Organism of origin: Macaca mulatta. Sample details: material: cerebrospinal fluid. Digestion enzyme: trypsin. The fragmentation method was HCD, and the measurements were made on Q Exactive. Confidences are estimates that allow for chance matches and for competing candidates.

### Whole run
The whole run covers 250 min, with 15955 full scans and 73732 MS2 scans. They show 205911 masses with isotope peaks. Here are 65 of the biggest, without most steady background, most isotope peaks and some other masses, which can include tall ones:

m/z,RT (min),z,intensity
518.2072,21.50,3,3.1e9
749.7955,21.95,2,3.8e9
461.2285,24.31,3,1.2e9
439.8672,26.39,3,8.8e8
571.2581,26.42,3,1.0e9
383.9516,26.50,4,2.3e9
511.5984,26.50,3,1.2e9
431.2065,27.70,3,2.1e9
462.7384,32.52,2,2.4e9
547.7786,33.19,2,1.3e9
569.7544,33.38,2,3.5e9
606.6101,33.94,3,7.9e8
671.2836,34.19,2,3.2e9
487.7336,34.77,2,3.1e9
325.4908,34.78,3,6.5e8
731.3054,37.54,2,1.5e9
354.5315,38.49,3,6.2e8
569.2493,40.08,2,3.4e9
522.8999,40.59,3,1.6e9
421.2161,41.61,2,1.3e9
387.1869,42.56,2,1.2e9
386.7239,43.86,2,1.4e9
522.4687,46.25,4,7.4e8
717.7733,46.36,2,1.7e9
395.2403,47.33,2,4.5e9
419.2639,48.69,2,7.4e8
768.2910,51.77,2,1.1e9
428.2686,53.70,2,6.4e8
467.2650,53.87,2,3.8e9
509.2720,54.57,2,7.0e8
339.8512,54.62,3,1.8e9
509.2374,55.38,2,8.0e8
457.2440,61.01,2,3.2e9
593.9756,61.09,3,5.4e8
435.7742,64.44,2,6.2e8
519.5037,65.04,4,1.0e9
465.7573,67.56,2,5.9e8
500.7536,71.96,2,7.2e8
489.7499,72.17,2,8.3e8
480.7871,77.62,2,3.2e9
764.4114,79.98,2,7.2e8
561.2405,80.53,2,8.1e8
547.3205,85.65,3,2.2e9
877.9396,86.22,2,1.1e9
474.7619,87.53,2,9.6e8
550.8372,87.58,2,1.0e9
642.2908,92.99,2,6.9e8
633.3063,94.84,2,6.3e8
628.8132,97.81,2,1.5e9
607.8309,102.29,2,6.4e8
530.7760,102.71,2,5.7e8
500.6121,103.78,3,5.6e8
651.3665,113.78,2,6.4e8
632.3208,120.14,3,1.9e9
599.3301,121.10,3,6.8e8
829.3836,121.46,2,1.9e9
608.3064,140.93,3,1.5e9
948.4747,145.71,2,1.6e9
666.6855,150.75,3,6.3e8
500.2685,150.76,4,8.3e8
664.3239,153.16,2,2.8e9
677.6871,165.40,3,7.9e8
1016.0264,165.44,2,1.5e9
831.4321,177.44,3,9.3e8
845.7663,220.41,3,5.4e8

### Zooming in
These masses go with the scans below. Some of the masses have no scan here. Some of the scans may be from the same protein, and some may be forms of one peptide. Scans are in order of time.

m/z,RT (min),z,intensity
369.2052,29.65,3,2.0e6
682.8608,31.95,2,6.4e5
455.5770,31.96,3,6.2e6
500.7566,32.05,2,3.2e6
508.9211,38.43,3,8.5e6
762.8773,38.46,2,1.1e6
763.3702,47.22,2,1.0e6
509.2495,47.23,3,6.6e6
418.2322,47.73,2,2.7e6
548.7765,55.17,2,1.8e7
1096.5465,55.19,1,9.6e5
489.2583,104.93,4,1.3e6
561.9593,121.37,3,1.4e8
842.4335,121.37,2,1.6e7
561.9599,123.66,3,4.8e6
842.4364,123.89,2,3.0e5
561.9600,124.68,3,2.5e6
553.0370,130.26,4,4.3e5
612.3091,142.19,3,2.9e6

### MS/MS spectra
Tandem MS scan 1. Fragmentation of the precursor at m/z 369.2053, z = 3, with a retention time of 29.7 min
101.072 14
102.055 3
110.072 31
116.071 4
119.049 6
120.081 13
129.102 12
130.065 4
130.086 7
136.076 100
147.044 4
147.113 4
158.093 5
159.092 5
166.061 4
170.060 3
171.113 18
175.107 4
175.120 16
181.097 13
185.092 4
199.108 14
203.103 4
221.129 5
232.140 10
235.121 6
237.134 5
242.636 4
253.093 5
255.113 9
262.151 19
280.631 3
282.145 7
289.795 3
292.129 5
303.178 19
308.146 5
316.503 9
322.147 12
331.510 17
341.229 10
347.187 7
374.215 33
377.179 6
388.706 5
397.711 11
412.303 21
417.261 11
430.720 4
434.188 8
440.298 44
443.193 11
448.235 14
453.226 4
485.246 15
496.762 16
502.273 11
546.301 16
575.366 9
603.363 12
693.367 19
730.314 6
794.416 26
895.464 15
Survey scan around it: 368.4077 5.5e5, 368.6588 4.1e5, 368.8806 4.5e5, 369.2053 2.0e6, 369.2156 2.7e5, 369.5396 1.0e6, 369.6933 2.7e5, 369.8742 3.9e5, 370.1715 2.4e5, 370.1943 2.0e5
Possible sequences:
1. IPTTFEK[+57.0215]GR, very likely
Assigned peaks:
101.072 14 ?
102.055 3 Imm-E
110.072 31 ?
116.071 4 ?
119.049 6 ?
120.081 13 Imm-F
129.102 12 ?
130.065 4 ?
130.086 7 ?
136.076 100 ?
147.044 4 ?
147.113 4 ?
158.093 5 y1-NH3
159.092 5 ?
166.061 4 ?
170.060 3 ?
171.113 18 ?
175.107 4 ?
175.120 16 y1
181.097 13 ?
185.092 4 ?
199.108 14 ?
203.103 4 ?
221.129 5 ?
232.140 10 y2
235.121 6 ?
237.134 5 ?
242.636 4 ?
253.093 5 ?
255.113 9 ?
262.151 19 ?
280.631 3 ?
282.145 7 ?
289.795 3 ?
292.129 5 ?
303.178 19 ?
308.146 5 ?
316.503 9 ?
322.147 12 ?
331.510 17 y8+++
341.229 10 ?
347.187 7 y5++
374.215 33 ?
377.179 6 ?
388.706 5 y6-H2O++
397.711 11 y6++
412.303 21 ?
417.261 11 y3
430.720 4 ?
434.188 8 ?
440.298 44 ?
443.193 11 ?
448.235 14 y7++
453.226 4 ?
485.246 15 ?
496.762 16 y8++
502.273 11 ?
546.301 16 y4
575.366 9 ?
603.363 12 ?
693.367 19 y5
730.314 6 ?
794.416 26 y6
895.464 15 y7

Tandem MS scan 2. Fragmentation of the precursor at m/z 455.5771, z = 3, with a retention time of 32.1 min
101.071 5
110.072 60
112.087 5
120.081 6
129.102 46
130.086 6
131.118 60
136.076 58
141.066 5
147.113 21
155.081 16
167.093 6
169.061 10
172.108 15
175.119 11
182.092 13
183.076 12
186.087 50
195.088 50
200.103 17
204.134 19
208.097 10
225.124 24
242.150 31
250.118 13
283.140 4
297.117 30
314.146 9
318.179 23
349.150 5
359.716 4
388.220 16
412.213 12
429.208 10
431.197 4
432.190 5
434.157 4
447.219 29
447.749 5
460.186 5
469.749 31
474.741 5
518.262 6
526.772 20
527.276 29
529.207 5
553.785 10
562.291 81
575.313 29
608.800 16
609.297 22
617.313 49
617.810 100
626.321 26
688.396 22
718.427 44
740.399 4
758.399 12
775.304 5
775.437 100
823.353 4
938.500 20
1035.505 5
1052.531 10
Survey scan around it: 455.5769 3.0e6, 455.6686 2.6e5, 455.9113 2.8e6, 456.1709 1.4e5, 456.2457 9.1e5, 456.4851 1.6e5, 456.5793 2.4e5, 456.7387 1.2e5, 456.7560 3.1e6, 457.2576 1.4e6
Possible sequences:
1. IQANYSLKENGK, near certain
Assigned peaks:
101.071 5 Imm-Q
110.072 60 ?
112.087 5 ?
120.081 6 ?
129.102 46 y1-H2O
130.086 6 y1-NH3
131.118 60 ?
136.076 58 Imm-Y
141.066 5 ?
147.113 21 y1
155.081 16 ?
167.093 6 ?
169.061 10 ?
172.108 15 internal QA-CO
175.119 11 ?
182.092 13 ?
183.076 12 ?
186.087 50 internal AN
195.088 50 ?
200.103 17 internal QA
204.134 19 y2
208.097 10 ?
225.124 24 b2-NH3
242.150 31 b2
250.118 13 ?
283.140 4 ?
297.117 30 ?
314.146 9 internal QAN
318.179 23 y3
349.150 5 internal ANY
359.716 4 ?
388.220 16 y7++
412.213 12 ?
429.208 10 y4-H2O
431.197 4 ?
432.190 5 ?
434.157 4 ?
447.219 29 y4
447.749 5 ?
460.186 5 ?
469.749 31 y8++
474.741 5 ?
518.262 6 y9-NH3++
526.772 20 y9++
527.276 29 ?
529.207 5 ?
553.785 10 y10-NH3++
562.291 81 y10++
575.313 29 y5
608.800 16 ?
609.297 22 ?
617.313 49 y11-H2O++
617.810 100 y11-NH3++
626.321 26 y11++
688.396 22 y6
718.427 44 ?
740.399 4 ?
758.399 12 y7-NH3
775.304 5 ?
775.437 100 y7
823.353 4 ?
938.500 20 y8
1035.505 5 y9-NH3
1052.531 10 y9

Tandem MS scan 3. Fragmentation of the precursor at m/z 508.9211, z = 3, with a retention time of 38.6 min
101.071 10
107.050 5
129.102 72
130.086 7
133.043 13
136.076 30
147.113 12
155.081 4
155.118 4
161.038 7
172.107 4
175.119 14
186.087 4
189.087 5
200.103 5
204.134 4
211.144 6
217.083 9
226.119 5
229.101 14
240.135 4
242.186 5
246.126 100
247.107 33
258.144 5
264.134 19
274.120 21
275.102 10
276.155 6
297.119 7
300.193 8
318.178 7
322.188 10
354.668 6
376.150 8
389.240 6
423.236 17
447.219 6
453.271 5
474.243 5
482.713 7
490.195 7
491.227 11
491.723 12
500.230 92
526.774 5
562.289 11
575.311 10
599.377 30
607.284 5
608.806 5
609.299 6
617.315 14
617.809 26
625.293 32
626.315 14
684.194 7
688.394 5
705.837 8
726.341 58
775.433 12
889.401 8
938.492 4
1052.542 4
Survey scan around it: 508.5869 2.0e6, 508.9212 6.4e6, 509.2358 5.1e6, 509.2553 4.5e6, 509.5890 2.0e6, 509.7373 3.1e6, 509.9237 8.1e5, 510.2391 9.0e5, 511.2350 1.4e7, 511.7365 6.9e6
Relative to scan 2, this peptide measures about 160.03 Da heavier. Shared peaks include that scan's y5, y6, y7, y8, y9, y9++, y10++ and y11++.
Possible sequences:
1. C[+57.0215]IQANYSLKENGK, near certain
Assigned peaks:
101.071 10 Imm-Q
107.050 5 ?
129.102 72 y1-H2O
130.086 7 y1-NH3
133.043 13 a1
136.076 30 Imm-Y
147.113 12 y1
155.081 4 ?
155.118 4 ?
161.038 7 ?
172.107 4 ?
175.119 14 ?
186.087 4 ?
189.087 5 ?
200.103 5 ?
204.134 4 y2
211.144 6 ?
217.083 9 ?
226.119 5 ?
229.101 14 ?
240.135 4 ?
242.186 5 ?
246.126 100 a2
247.107 33 ?
258.144 5 ?
264.134 19 ?
274.120 21 b2
275.102 10 ?
276.155 6 ?
297.119 7 ?
300.193 8 ?
318.178 7 y3
322.188 10 ?
354.668 6 ?
376.150 8 ?
389.240 6 ?
423.236 17 ?
447.219 6 y4
453.271 5 ?
474.243 5 ?
482.713 7 ?
490.195 7 ?
491.227 11 ?
491.723 12 ?
500.230 92 ?
526.774 5 y9++
562.289 11 y10++
575.311 10 y5
599.377 30 ?
607.284 5 ?
608.806 5 ?
609.299 6 ?
617.315 14 y11-H2O++
617.809 26 y11-NH3++
625.293 32 ?
626.315 14 y11++
684.194 7 ?
688.394 5 y6
705.837 8 ?
726.341 58 ?
775.433 12 y7
889.401 8 ?
938.492 4 y8
1052.542 4 y9

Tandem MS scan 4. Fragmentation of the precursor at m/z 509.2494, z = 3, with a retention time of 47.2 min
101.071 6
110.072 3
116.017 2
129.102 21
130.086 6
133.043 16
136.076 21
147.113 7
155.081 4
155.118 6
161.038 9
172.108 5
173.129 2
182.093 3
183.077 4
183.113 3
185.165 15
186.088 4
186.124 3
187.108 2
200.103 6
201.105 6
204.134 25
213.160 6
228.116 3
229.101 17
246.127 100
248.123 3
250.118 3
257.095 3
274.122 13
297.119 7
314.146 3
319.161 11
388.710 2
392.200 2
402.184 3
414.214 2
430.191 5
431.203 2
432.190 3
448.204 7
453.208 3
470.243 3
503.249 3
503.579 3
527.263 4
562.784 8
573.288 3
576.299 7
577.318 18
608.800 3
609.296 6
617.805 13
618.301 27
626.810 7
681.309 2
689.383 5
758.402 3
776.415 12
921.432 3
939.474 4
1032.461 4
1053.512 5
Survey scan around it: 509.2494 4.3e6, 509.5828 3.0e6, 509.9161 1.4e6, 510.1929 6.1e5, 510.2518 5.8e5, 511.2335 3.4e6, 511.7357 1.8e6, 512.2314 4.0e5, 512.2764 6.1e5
Against scan 3, the neutral mass is about 0.98 Da heavier. The peaks in common include that scan's b2, y1 and y2. Moved by the same mass: that scan's y3 to 319.161, y4 to 448.204, y5 to 576.299, y6 to 689.383, y7 to 776.415.
Possible sequences:
1. C[+57.0215]IQANYSLKEN[+0.9840]GK, near certain
Assigned peaks:
101.071 6 Imm-Q
110.072 3 ?
116.017 2 ?
129.102 21 y1-H2O
130.086 6 y1-NH3
133.043 16 a1
136.076 21 Imm-Y
147.113 7 y1
155.081 4 ?
155.118 6 ?
161.038 9 ?
172.108 5 internal QA-CO
173.129 2 ?
182.093 3 ?
183.077 4 ?
183.113 3 ?
185.165 15 ?
186.088 4 internal AN
186.124 3 y2-H2O
187.108 2 y2-NH3
200.103 6 internal QA
201.105 6 ?
204.134 25 y2
213.160 6 ?
228.116 3 ?
229.101 17 ?
246.127 100 a2
248.123 3 ?
250.118 3 ?
257.095 3 ?
274.122 13 b2
297.119 7 ?
314.146 3 internal QAN
319.161 11 y3
388.710 2 y7++
392.200 2 ?
402.184 3 b3
414.214 2 ?
430.191 5 y4-H2O
431.203 2 ?
432.190 3 ?
448.204 7 y4
453.208 3 ?
470.243 3 y8++
503.249 3 prec-H2O+++
503.579 3 prec-H2O+++ M+1
527.263 4 y9++
562.784 8 y10++
573.288 3 ?
576.299 7 y5
577.318 18 ?
608.800 3 ?
609.296 6 ?
617.805 13 y11-H2O++
618.301 27 y11-NH3++
626.810 7 y11++
681.309 2 b12-H2O++
689.383 5 y6
758.402 3 y7-H2O
776.415 12 y7
921.432 3 ?
939.474 4 y8
1032.461 4 ?
1053.512 5 y9

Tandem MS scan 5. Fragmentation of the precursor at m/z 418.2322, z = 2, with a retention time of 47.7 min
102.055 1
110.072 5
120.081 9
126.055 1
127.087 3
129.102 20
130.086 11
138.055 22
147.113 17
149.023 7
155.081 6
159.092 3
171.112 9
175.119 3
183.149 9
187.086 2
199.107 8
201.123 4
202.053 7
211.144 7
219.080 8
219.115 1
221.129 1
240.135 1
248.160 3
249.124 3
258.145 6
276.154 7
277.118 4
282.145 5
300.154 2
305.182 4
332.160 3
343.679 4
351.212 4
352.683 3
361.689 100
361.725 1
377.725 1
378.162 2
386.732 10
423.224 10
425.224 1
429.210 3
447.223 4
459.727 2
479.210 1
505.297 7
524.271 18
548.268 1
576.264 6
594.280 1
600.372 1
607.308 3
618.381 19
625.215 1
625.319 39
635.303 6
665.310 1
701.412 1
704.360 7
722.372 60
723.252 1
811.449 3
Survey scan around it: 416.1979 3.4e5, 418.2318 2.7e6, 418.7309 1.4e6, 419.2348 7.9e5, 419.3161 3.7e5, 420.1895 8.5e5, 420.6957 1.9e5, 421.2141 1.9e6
Relative to scan 1, the neutral mass is about 270.14 Da lighter. Moved by the same mass: that scan's y3 to 147.113 (y1 here), y4 to 276.154 (y2 here), y5 to 423.224 (y3 here), y6 to 524.271 (y4 here), y7 to 625.319 (y5 here).
Possible sequences:
1. IPTTFEK, near certain
Assigned peaks:
102.055 1 Imm-E
110.072 5 ?
120.081 9 Imm-F
126.055 1 ?
127.087 3 ?
129.102 20 y1-H2O
130.086 11 y1-NH3
138.055 22 ?
147.113 17 y1
149.023 7 ?
155.081 6 ?
159.092 3 ?
171.112 9 internal PT-CO
175.119 3 ?
183.149 9 a2
187.086 2 ?
199.107 8 internal PT
201.123 4 ?
202.053 7 ?
211.144 7 b2
219.080 8 ?
219.115 1 ?
221.129 1 internal TF-CO
240.135 1 ?
248.160 3 ?
249.124 3 internal TF
258.145 6 y2-H2O
276.154 7 y2
277.118 4 internal FE
282.145 5 internal PTT-H2O
300.154 2 internal PTT
305.182 4 ?
332.160 3 ?
343.679 4 ?
351.212 4 ?
352.683 3 y6-H2O++
361.689 100 y6++
361.725 1 ?
377.725 1 ?
378.162 2 ?
386.732 10 ?
423.224 10 y3
425.224 1 ?
429.210 3 ?
447.223 4 internal PTTF
459.727 2 ?
479.210 1 internal TTFE
505.297 7 ?
524.271 18 y4
548.268 1 ?
576.264 6 internal PTTFE
594.280 1 ?
600.372 1 ?
607.308 3 y5-H2O
618.381 19 ?
625.215 1 ?
625.319 39 y5
635.303 6 ?
665.310 1 ?
701.412 1 ?
704.360 7 y6-H2O
722.372 60 y6
723.252 1 ?
811.449 3 ?

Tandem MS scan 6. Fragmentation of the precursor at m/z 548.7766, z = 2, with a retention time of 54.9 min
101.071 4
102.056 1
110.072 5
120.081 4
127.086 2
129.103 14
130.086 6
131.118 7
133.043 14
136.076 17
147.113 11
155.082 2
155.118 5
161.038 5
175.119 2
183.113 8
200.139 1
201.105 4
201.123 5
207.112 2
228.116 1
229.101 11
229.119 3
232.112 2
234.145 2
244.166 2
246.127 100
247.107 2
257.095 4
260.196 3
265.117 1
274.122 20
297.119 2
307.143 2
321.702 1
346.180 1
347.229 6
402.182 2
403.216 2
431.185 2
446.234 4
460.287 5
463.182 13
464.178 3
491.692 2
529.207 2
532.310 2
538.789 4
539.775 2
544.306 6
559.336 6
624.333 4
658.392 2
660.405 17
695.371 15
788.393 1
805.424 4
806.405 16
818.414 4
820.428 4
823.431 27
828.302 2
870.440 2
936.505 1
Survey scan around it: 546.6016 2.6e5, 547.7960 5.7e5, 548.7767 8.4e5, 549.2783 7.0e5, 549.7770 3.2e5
Relative to scan 3, this peptide measures about 428.20 Da lighter. Shared peaks include scan 3's b2 and y1. Moved by the same mass: that scan's y6 to 260.196 (y2 here), y7 to 347.229 (y3 here), y9 to 624.333 (y5 here).
Possible sequences:
1. C[+57.0215]IQANYSLK, near certain
Assigned peaks:
101.071 4 Imm-Q
102.056 1 ?
110.072 5 ?
120.081 4 ?
127.086 2 ?
129.103 14 y1-H2O
130.086 6 y1-NH3
131.118 7 ?
133.043 14 a1
136.076 17 Imm-Y
147.113 11 y1
155.082 2 ?
155.118 5 ?
161.038 5 ?
175.119 2 ?
183.113 8 internal SL-H2O
200.139 1 ?
201.105 4 ?
201.123 5 internal SL
207.112 2 ?
228.116 1 ?
229.101 11 ?
229.119 3 ?
232.112 2 ?
234.145 2 ?
244.166 2 ?
246.127 100 a2
247.107 2 ?
257.095 4 ?
260.196 3 y2
265.117 1 ?
274.122 20 b2
297.119 2 ?
307.143 2 ?
321.702 1 ?
346.180 1 ?
347.229 6 y3
402.182 2 b3
403.216 2 y7-H2O++
431.185 2 ?
446.234 4 ?
460.287 5 ?
463.182 13 ?
464.178 3 ?
491.692 2 ?
529.207 2 ?
532.310 2 ?
538.789 4 ?
539.775 2 prec-H2O++
544.306 6 ?
559.336 6 ?
624.333 4 y5
658.392 2 ?
660.405 17 ?
695.371 15 y6
788.393 1 ?
805.424 4 y7-H2O
806.405 16 y7-NH3
818.414 4 ?
820.428 4 ?
823.431 27 y7
828.302 2 ?
870.440 2 ?
936.505 1 y8

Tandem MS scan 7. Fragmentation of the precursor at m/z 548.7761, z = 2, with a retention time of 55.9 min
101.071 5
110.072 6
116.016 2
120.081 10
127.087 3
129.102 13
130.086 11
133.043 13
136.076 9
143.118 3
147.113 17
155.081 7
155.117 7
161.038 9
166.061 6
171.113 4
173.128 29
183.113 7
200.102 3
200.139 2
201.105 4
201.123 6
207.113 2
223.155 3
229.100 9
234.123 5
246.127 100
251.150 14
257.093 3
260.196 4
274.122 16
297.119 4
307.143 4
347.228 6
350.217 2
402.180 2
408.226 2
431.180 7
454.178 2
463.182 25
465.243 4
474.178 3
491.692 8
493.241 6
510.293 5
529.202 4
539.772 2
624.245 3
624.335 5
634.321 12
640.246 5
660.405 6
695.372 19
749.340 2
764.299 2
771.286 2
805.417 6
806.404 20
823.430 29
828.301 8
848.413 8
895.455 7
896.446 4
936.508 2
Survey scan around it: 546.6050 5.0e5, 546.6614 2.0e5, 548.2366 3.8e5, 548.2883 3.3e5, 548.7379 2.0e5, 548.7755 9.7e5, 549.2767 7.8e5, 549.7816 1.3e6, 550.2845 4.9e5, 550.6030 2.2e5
The same precursor as scan 6. Recurring here: that scan's b3, y1, y2, y3, y5, y6, y7 and y8.
Possible sequences:
1. C[+57.0215]IQANYSLK, near certain
Assigned peaks:
101.071 5 Imm-Q
110.072 6 ?
116.016 2 ?
120.081 10 ?
127.087 3 ?
129.102 13 y1-H2O
130.086 11 y1-NH3
133.043 13 a1
136.076 9 Imm-Y
143.118 3 ?
147.113 17 y1
155.081 7 ?
155.117 7 ?
161.038 9 ?
166.061 6 ?
171.113 4 ?
173.128 29 internal SL-CO
183.113 7 internal SL-H2O
200.102 3 internal QA
200.139 2 ?
201.105 4 ?
201.123 6 internal SL
207.113 2 ?
223.155 3 ?
229.100 9 ?
234.123 5 ?
246.127 100 a2
251.150 14 ?
257.093 3 ?
260.196 4 y2
274.122 16 b2
297.119 4 ?
307.143 4 ?
347.228 6 y3
350.217 2 ?
402.180 2 b3
408.226 2 ?
431.180 7 ?
454.178 2 ?
463.182 25 ?
465.243 4 ?
474.178 3 ?
491.692 8 ?
493.241 6 ?
510.293 5 y4
529.202 4 ?
539.772 2 prec-H2O++
624.245 3 ?
624.335 5 y5
634.321 12 ?
640.246 5 ?
660.405 6 ?
695.372 19 y6
749.340 2 ?
764.299 2 ?
771.286 2 ?
805.417 6 y7-H2O
806.404 20 y7-NH3
823.430 29 y7
828.301 8 ?
848.413 8 ?
895.455 7 ?
896.446 4 ?
936.508 2 y8

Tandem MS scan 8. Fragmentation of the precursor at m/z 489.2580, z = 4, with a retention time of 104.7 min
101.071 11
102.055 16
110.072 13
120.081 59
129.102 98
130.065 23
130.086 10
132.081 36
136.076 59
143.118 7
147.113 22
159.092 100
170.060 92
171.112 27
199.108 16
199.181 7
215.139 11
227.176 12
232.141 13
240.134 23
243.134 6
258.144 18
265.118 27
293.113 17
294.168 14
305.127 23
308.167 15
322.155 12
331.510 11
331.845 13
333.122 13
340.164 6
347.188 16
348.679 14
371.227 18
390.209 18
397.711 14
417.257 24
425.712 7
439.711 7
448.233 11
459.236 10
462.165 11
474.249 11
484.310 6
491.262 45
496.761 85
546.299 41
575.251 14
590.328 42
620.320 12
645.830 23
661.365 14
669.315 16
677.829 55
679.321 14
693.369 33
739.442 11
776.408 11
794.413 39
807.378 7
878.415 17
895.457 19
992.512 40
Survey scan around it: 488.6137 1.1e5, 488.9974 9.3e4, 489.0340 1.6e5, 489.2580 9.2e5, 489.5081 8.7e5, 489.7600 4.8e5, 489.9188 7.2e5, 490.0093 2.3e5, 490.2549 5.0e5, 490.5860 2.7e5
Against scan 1, the neutral mass is about 848.41 Da heavier. Shared peaks include scan 1's y5, y5++, y6, y6++, y7, y7++, y8++ and y8+++.
Possible sequences:
1. WYEIEKIPTTFEK[+57.0215]GR, likely
Assigned peaks:
101.071 11 ?
102.055 16 Imm-E
110.072 13 ?
120.081 59 Imm-F
129.102 98 ?
130.065 23 ?
130.086 10 ?
132.081 36 ?
136.076 59 Imm-Y
143.118 7 ?
147.113 22 ?
159.092 100 Imm-W
170.060 92 ?
171.112 27 ?
199.108 16 ?
199.181 7 ?
215.139 11 ?
227.176 12 ?
232.141 13 y2
240.134 23 ?
243.134 6 ?
258.144 18 ?
265.118 27 ?
293.113 17 ?
294.168 14 ?
305.127 23 ?
308.167 15 ?
322.155 12 a2
331.510 11 y8+++
331.845 13 y8+++ M+1
333.122 13 ?
340.164 6 ?
347.188 16 y5++
348.679 14 ?
371.227 18 internal IEK
390.209 18 ?
397.711 14 y6++
417.257 24 y3
425.712 7 ?
439.711 7 ?
448.233 11 y7++
459.236 10 ?
462.165 11 ?
474.249 11 ?
484.310 6 internal IEKI
491.262 45 ?
496.761 85 y8++
546.299 41 y4
575.251 14 ?
590.328 42 ?
620.320 12 ?
645.830 23 ?
661.365 14 ?
669.315 16 ?
677.829 55 ?
679.321 14 ?
693.369 33 y5
739.442 11 ?
776.408 11 y6-H2O
794.413 39 y6
807.378 7 ?
878.415 17 ?
895.457 19 y7
992.512 40 y8

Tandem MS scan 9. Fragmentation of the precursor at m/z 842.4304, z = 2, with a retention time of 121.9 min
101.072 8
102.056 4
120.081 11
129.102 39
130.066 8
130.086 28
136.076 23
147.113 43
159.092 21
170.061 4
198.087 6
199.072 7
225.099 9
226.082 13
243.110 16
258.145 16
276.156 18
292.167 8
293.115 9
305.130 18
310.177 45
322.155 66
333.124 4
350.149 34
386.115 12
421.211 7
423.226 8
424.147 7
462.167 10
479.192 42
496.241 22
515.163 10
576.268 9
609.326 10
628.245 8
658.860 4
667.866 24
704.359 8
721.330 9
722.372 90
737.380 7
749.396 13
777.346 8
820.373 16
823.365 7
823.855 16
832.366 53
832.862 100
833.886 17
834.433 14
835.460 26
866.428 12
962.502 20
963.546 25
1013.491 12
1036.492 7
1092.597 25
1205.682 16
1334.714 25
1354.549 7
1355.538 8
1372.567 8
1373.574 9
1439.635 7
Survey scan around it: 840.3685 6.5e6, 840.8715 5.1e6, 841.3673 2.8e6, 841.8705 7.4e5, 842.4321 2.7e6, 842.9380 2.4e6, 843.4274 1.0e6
Against scan 5, the neutral mass is about 848.40 Da heavier. Recurring here: scan 5's y1, y2, y3 and y6.
Possible sequences:
1. WYEIEKIPTTFEK, very likely
Assigned peaks:
101.072 8 ?
102.056 4 Imm-E
120.081 11 Imm-F
129.102 39 y1-H2O
130.066 8 ?
130.086 28 y1-NH3
136.076 23 Imm-Y
147.113 43 y1
159.092 21 Imm-W
170.061 4 ?
198.087 6 ?
199.072 7 ?
225.099 9 ?
226.082 13 ?
243.110 16 ?
258.145 16 y2-H2O
276.156 18 y2
292.167 8 ?
293.115 9 internal YE
305.130 18 ?
310.177 45 ?
322.155 66 a2
333.124 4 ?
350.149 34 b2
386.115 12 ?
421.211 7 ?
423.226 8 y3
424.147 7 ?
462.167 10 ?
479.192 42 b3
496.241 22 ?
515.163 10 ?
576.268 9 internal PTTFE
609.326 10 ?
628.245 8 ?
658.860 4 y11-H2O++
667.866 24 y11++
704.359 8 y6-H2O
721.330 9 b5
722.372 90 y6
737.380 7 ?
749.396 13 y12++
777.346 8 ?
820.373 16 ?
823.365 7 ?
823.855 16 ?
832.366 53 ?
832.862 100 ?
833.886 17 ?
834.433 14 ?
835.460 26 y7
866.428 12 ?
962.502 20 b7
963.546 25 y8
1013.491 12 ?
1036.492 7 ?
1092.597 25 y9
1205.682 16 y10
1334.714 25 y11
1354.549 7 ?
1355.538 8 ?
1372.567 8 ?
1373.574 9 ?
1439.635 7 ?

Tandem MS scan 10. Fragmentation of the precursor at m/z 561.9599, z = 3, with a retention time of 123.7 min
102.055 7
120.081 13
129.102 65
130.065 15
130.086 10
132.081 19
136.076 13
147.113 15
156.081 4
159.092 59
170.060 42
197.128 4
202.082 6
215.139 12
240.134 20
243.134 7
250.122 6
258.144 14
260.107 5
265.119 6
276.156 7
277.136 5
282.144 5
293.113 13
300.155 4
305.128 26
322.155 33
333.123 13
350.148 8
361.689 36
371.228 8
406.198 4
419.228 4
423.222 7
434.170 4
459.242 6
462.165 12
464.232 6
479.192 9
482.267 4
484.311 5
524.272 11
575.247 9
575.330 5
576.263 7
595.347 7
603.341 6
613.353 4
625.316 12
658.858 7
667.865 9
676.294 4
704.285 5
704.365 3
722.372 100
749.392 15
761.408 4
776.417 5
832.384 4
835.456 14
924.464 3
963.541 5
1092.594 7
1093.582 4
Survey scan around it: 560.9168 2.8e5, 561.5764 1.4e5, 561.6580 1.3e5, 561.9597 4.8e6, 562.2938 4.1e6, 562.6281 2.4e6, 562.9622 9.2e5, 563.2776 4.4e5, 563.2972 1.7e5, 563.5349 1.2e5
Same neutral mass as scan 9, in a different charge state, but 2 min later. Shared peaks include scan 9's y2, y3, y6, y7, y8, y9, y11++ and y12++.
Possible sequences:
1. WYEIEKIPTTFEK, near certain
Assigned peaks:
102.055 7 Imm-E
120.081 13 Imm-F
129.102 65 y1-H2O
130.065 15 ?
130.086 10 y1-NH3
132.081 19 ?
136.076 13 Imm-Y
147.113 15 y1
156.081 4 ?
159.092 59 Imm-W
170.060 42 ?
197.128 4 ?
202.082 6 ?
215.139 12 internal EI-CO
240.134 20 ?
243.134 7 internal EI
250.122 6 ?
258.144 14 y2-H2O
260.107 5 ?
265.119 6 internal YE-CO
276.156 7 y2
277.136 5 ?
282.144 5 internal PTT-H2O
293.113 13 internal YE
300.155 4 internal PTT
305.128 26 ?
322.155 33 a2
333.123 13 ?
350.148 8 b2
361.689 36 y6++
371.228 8 internal IEK
406.198 4 y3-NH3
419.228 4 ?
423.222 7 y3
434.170 4 ?
459.242 6 ?
462.165 12 ?
464.232 6 ?
479.192 9 b3
482.267 4 ?
484.311 5 internal IEKI
524.272 11 y4
575.247 9 ?
575.330 5 ?
576.263 7 internal PTTFE
595.347 7 ?
603.341 6 y10++
613.353 4 ?
625.316 12 y5
658.858 7 y11-H2O++
667.865 9 y11++
676.294 4 ?
704.285 5 ?
704.365 3 y6-H2O
722.372 100 y6
749.392 15 y12++
761.408 4 ?
776.417 5 ?
832.384 4 b6-NH3
835.456 14 y7
924.464 3 ?
963.541 5 y8
1092.594 7 y9
1093.582 4 ?

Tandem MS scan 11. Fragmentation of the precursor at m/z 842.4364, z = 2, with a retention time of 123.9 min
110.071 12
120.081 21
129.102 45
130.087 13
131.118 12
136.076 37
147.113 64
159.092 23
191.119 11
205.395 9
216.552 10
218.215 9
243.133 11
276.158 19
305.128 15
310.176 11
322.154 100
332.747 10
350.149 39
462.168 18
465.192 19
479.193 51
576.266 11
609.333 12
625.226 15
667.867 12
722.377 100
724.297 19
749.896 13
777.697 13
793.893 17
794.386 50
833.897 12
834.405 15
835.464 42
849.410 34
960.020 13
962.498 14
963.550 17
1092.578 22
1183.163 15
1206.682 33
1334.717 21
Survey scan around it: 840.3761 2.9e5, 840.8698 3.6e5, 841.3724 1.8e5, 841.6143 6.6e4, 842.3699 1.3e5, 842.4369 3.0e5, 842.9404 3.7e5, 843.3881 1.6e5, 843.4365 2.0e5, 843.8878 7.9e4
Same neutral mass as scan 10, in a different charge state and at about the same time. The peaks in common include that scan's b3, y1, y2, y6, y7, y8, y9 and y11++.
Possible sequences:
1. WYEIEKIPTTFEK, near certain
Assigned peaks:
110.071 12 ?
120.081 21 Imm-F
129.102 45 y1-H2O
130.087 13 y1-NH3
131.118 12 ?
136.076 37 Imm-Y
147.113 64 y1
159.092 23 Imm-W
191.119 11 ?
205.395 9 ?
216.552 10 ?
218.215 9 ?
243.133 11 internal EI
276.158 19 y2
305.128 15 ?
310.176 11 ?
322.154 100 a2
332.747 10 ?
350.149 39 b2
462.168 18 ?
465.192 19 ?
479.193 51 b3
576.266 11 internal PTTFE
609.333 12 ?
625.226 15 ?
667.867 12 y11++
722.377 100 y6
724.297 19 ?
749.896 13 ?
777.697 13 ?
793.893 17 ?
794.386 50 ?
833.897 12 ?
834.405 15 ?
835.464 42 y7
849.410 34 b6
960.020 13 ?
962.498 14 b7
963.550 17 y8
1092.578 22 y9
1183.163 15 ?
1206.682 33 ?
1334.717 21 y11

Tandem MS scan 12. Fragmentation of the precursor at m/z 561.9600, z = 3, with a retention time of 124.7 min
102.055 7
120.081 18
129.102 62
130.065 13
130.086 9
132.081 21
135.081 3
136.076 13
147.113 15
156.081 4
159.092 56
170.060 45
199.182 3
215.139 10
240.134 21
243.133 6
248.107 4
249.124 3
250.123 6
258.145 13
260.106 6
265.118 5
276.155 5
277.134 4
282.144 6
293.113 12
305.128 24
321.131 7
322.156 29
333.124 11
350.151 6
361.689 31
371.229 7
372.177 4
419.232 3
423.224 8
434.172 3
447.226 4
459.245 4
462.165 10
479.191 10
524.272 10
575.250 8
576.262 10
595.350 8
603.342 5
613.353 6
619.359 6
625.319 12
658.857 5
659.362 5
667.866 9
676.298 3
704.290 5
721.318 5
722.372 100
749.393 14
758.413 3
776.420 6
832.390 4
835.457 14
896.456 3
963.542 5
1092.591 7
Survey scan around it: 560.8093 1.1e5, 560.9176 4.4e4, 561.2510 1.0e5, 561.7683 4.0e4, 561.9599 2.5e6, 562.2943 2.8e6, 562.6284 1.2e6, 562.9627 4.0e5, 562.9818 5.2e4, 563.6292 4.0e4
The same neutral mass as scan 11, in a different charge state. Shared peaks include that scan's b3, y1, y2, y6, y7, y8, y9 and y11++.
Possible sequences:
1. WYEIEKIPTTFEK, near certain
Assigned peaks:
102.055 7 Imm-E
120.081 18 Imm-F
129.102 62 y1-H2O
130.065 13 ?
130.086 9 y1-NH3
132.081 21 ?
135.081 3 ?
136.076 13 Imm-Y
147.113 15 y1
156.081 4 ?
159.092 56 Imm-W
170.060 45 ?
199.182 3 ?
215.139 10 internal EI-CO
240.134 21 ?
243.133 6 internal EI
248.107 4 ?
249.124 3 internal TF
250.123 6 ?
258.145 13 y2-H2O
260.106 6 ?
265.118 5 internal YE-CO
276.155 5 y2
277.134 4 ?
282.144 6 ?
293.113 12 internal YE
305.128 24 ?
321.131 7 ?
322.156 29 a2
333.124 11 ?
350.151 6 b2
361.689 31 y6++
371.229 7 internal IEK
372.177 4 internal EIE
419.232 3 ?
423.224 8 y3
434.172 3 ?
447.226 4 internal PTTF
459.245 4 ?
462.165 10 ?
479.191 10 b3
524.272 10 y4
575.250 8 ?
576.262 10 internal PTTFE
595.350 8 ?
603.342 5 y10++
613.353 6 ?
619.359 6 ?
625.319 12 y5
658.857 5 y11-H2O++
659.362 5 y11-H2O++ M+1
667.866 9 y11++
676.298 3 ?
704.290 5 ?
721.318 5 b5
722.372 100 y6
749.393 14 y12++
758.413 3 ?
776.420 6 ?
832.390 4 b6-NH3
835.457 14 y7
896.456 3 ?
963.542 5 y8
1092.591 7 y9

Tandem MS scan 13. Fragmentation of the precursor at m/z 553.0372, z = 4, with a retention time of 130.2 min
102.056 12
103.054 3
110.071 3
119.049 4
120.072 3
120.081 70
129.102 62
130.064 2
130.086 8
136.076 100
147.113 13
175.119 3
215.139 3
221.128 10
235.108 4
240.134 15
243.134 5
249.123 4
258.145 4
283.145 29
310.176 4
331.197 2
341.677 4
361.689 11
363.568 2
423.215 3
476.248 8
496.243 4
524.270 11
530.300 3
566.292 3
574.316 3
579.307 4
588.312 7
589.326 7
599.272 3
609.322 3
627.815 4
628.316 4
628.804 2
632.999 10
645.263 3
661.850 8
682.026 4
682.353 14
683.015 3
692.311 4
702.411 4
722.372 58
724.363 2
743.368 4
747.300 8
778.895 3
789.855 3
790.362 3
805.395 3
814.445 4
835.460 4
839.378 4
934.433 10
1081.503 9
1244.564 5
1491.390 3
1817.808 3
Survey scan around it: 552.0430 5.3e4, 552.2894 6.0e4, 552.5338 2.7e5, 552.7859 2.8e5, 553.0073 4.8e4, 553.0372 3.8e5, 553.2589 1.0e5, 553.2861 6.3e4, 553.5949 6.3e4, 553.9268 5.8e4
Possible sequences:
1. YFGRWYEIEKIPTTFEK selected as M+2, very likely
Assigned peaks:
102.056 12 Imm-E
103.054 3 ?
110.071 3 ?
119.049 4 ?
120.072 3 ?
120.081 70 Imm-F
129.102 62 y1-H2O
130.064 2 ?
130.086 8 y1-NH3
136.076 100 Imm-Y
147.113 13 y1
175.119 3 ?
215.139 3 internal EI-CO
221.128 10 internal TF-CO
235.108 4 ?
240.134 15 ?
243.134 5 internal EI
249.123 4 internal TF
258.145 4 y2-H2O
283.145 29 a2
310.176 4 ?
331.197 2 ?
341.677 4 ?
361.689 11 y6++
363.568 2 ?
423.215 3 ?
476.248 8 ?
496.243 4 ?
524.270 11 b4
530.300 3 ?
566.292 3 ?
574.316 3 ?
579.307 4 ?
588.312 7 ?
589.326 7 ?
599.272 3 ?
609.322 3 ?
627.815 4 ?
628.316 4 ?
628.804 2 ?
632.999 10 y15+++
645.263 3 ?
661.850 8 ?
682.026 4 y16+++
682.353 14 ?
683.015 3 ?
692.311 4 ?
702.411 4 ?
722.372 58 y6
724.363 2 ?
743.368 4 b11++
747.300 8 ?
778.895 3 ?
789.855 3 ?
790.362 3 ?
805.395 3 ?
814.445 4 ?
835.460 4 y7
839.378 4 ?
934.433 10 ?
1081.503 9 ?
1244.564 5 b9
1491.390 3 ?
1817.808 3 ?

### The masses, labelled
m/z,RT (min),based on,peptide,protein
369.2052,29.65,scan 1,IPTTFEK[+57.0215]GR,APOD
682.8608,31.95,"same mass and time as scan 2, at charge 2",IQANYSLKENGK,APOD
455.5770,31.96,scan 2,IQANYSLKENGK,APOD
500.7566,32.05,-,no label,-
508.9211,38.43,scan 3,C[+57.0215]IQANYSLKENGK,APOD
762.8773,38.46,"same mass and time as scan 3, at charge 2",C[+57.0215]IQANYSLKENGK,APOD
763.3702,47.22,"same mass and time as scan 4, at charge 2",C[+57.0215]IQANYSLKEN[+0.9840]GK,APOD
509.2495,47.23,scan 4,C[+57.0215]IQANYSLKEN[+0.9840]GK,APOD
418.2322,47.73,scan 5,IPTTFEK,APOD
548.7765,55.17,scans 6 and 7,C[+57.0215]IQANYSLK,APOD
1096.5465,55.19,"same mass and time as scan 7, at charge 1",C[+57.0215]IQANYSLK,APOD
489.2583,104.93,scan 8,WYEIEKIPTTFEK[+57.0215]GR (uncertain),"APOD, if the peptide is right"
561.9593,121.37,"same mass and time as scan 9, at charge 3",WYEIEKIPTTFEK,APOD
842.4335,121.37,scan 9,WYEIEKIPTTFEK,APOD
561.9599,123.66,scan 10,WYEIEKIPTTFEK,APOD
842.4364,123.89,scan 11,WYEIEKIPTTFEK,APOD
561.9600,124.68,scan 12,WYEIEKIPTTFEK,APOD
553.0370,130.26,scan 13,YFGRWYEIEKIPTTFEK selected as M+2,APOD
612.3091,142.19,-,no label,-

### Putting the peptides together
- Scans 1, 2, 3, 4, 5, 6, 7, 9, 10, 11, 12 and 13: 7 peptides of Apolipoprotein D (APOD, F7FST1). These scans cover residues 42-73 of its 189 residues. Scan 8 may belong here too.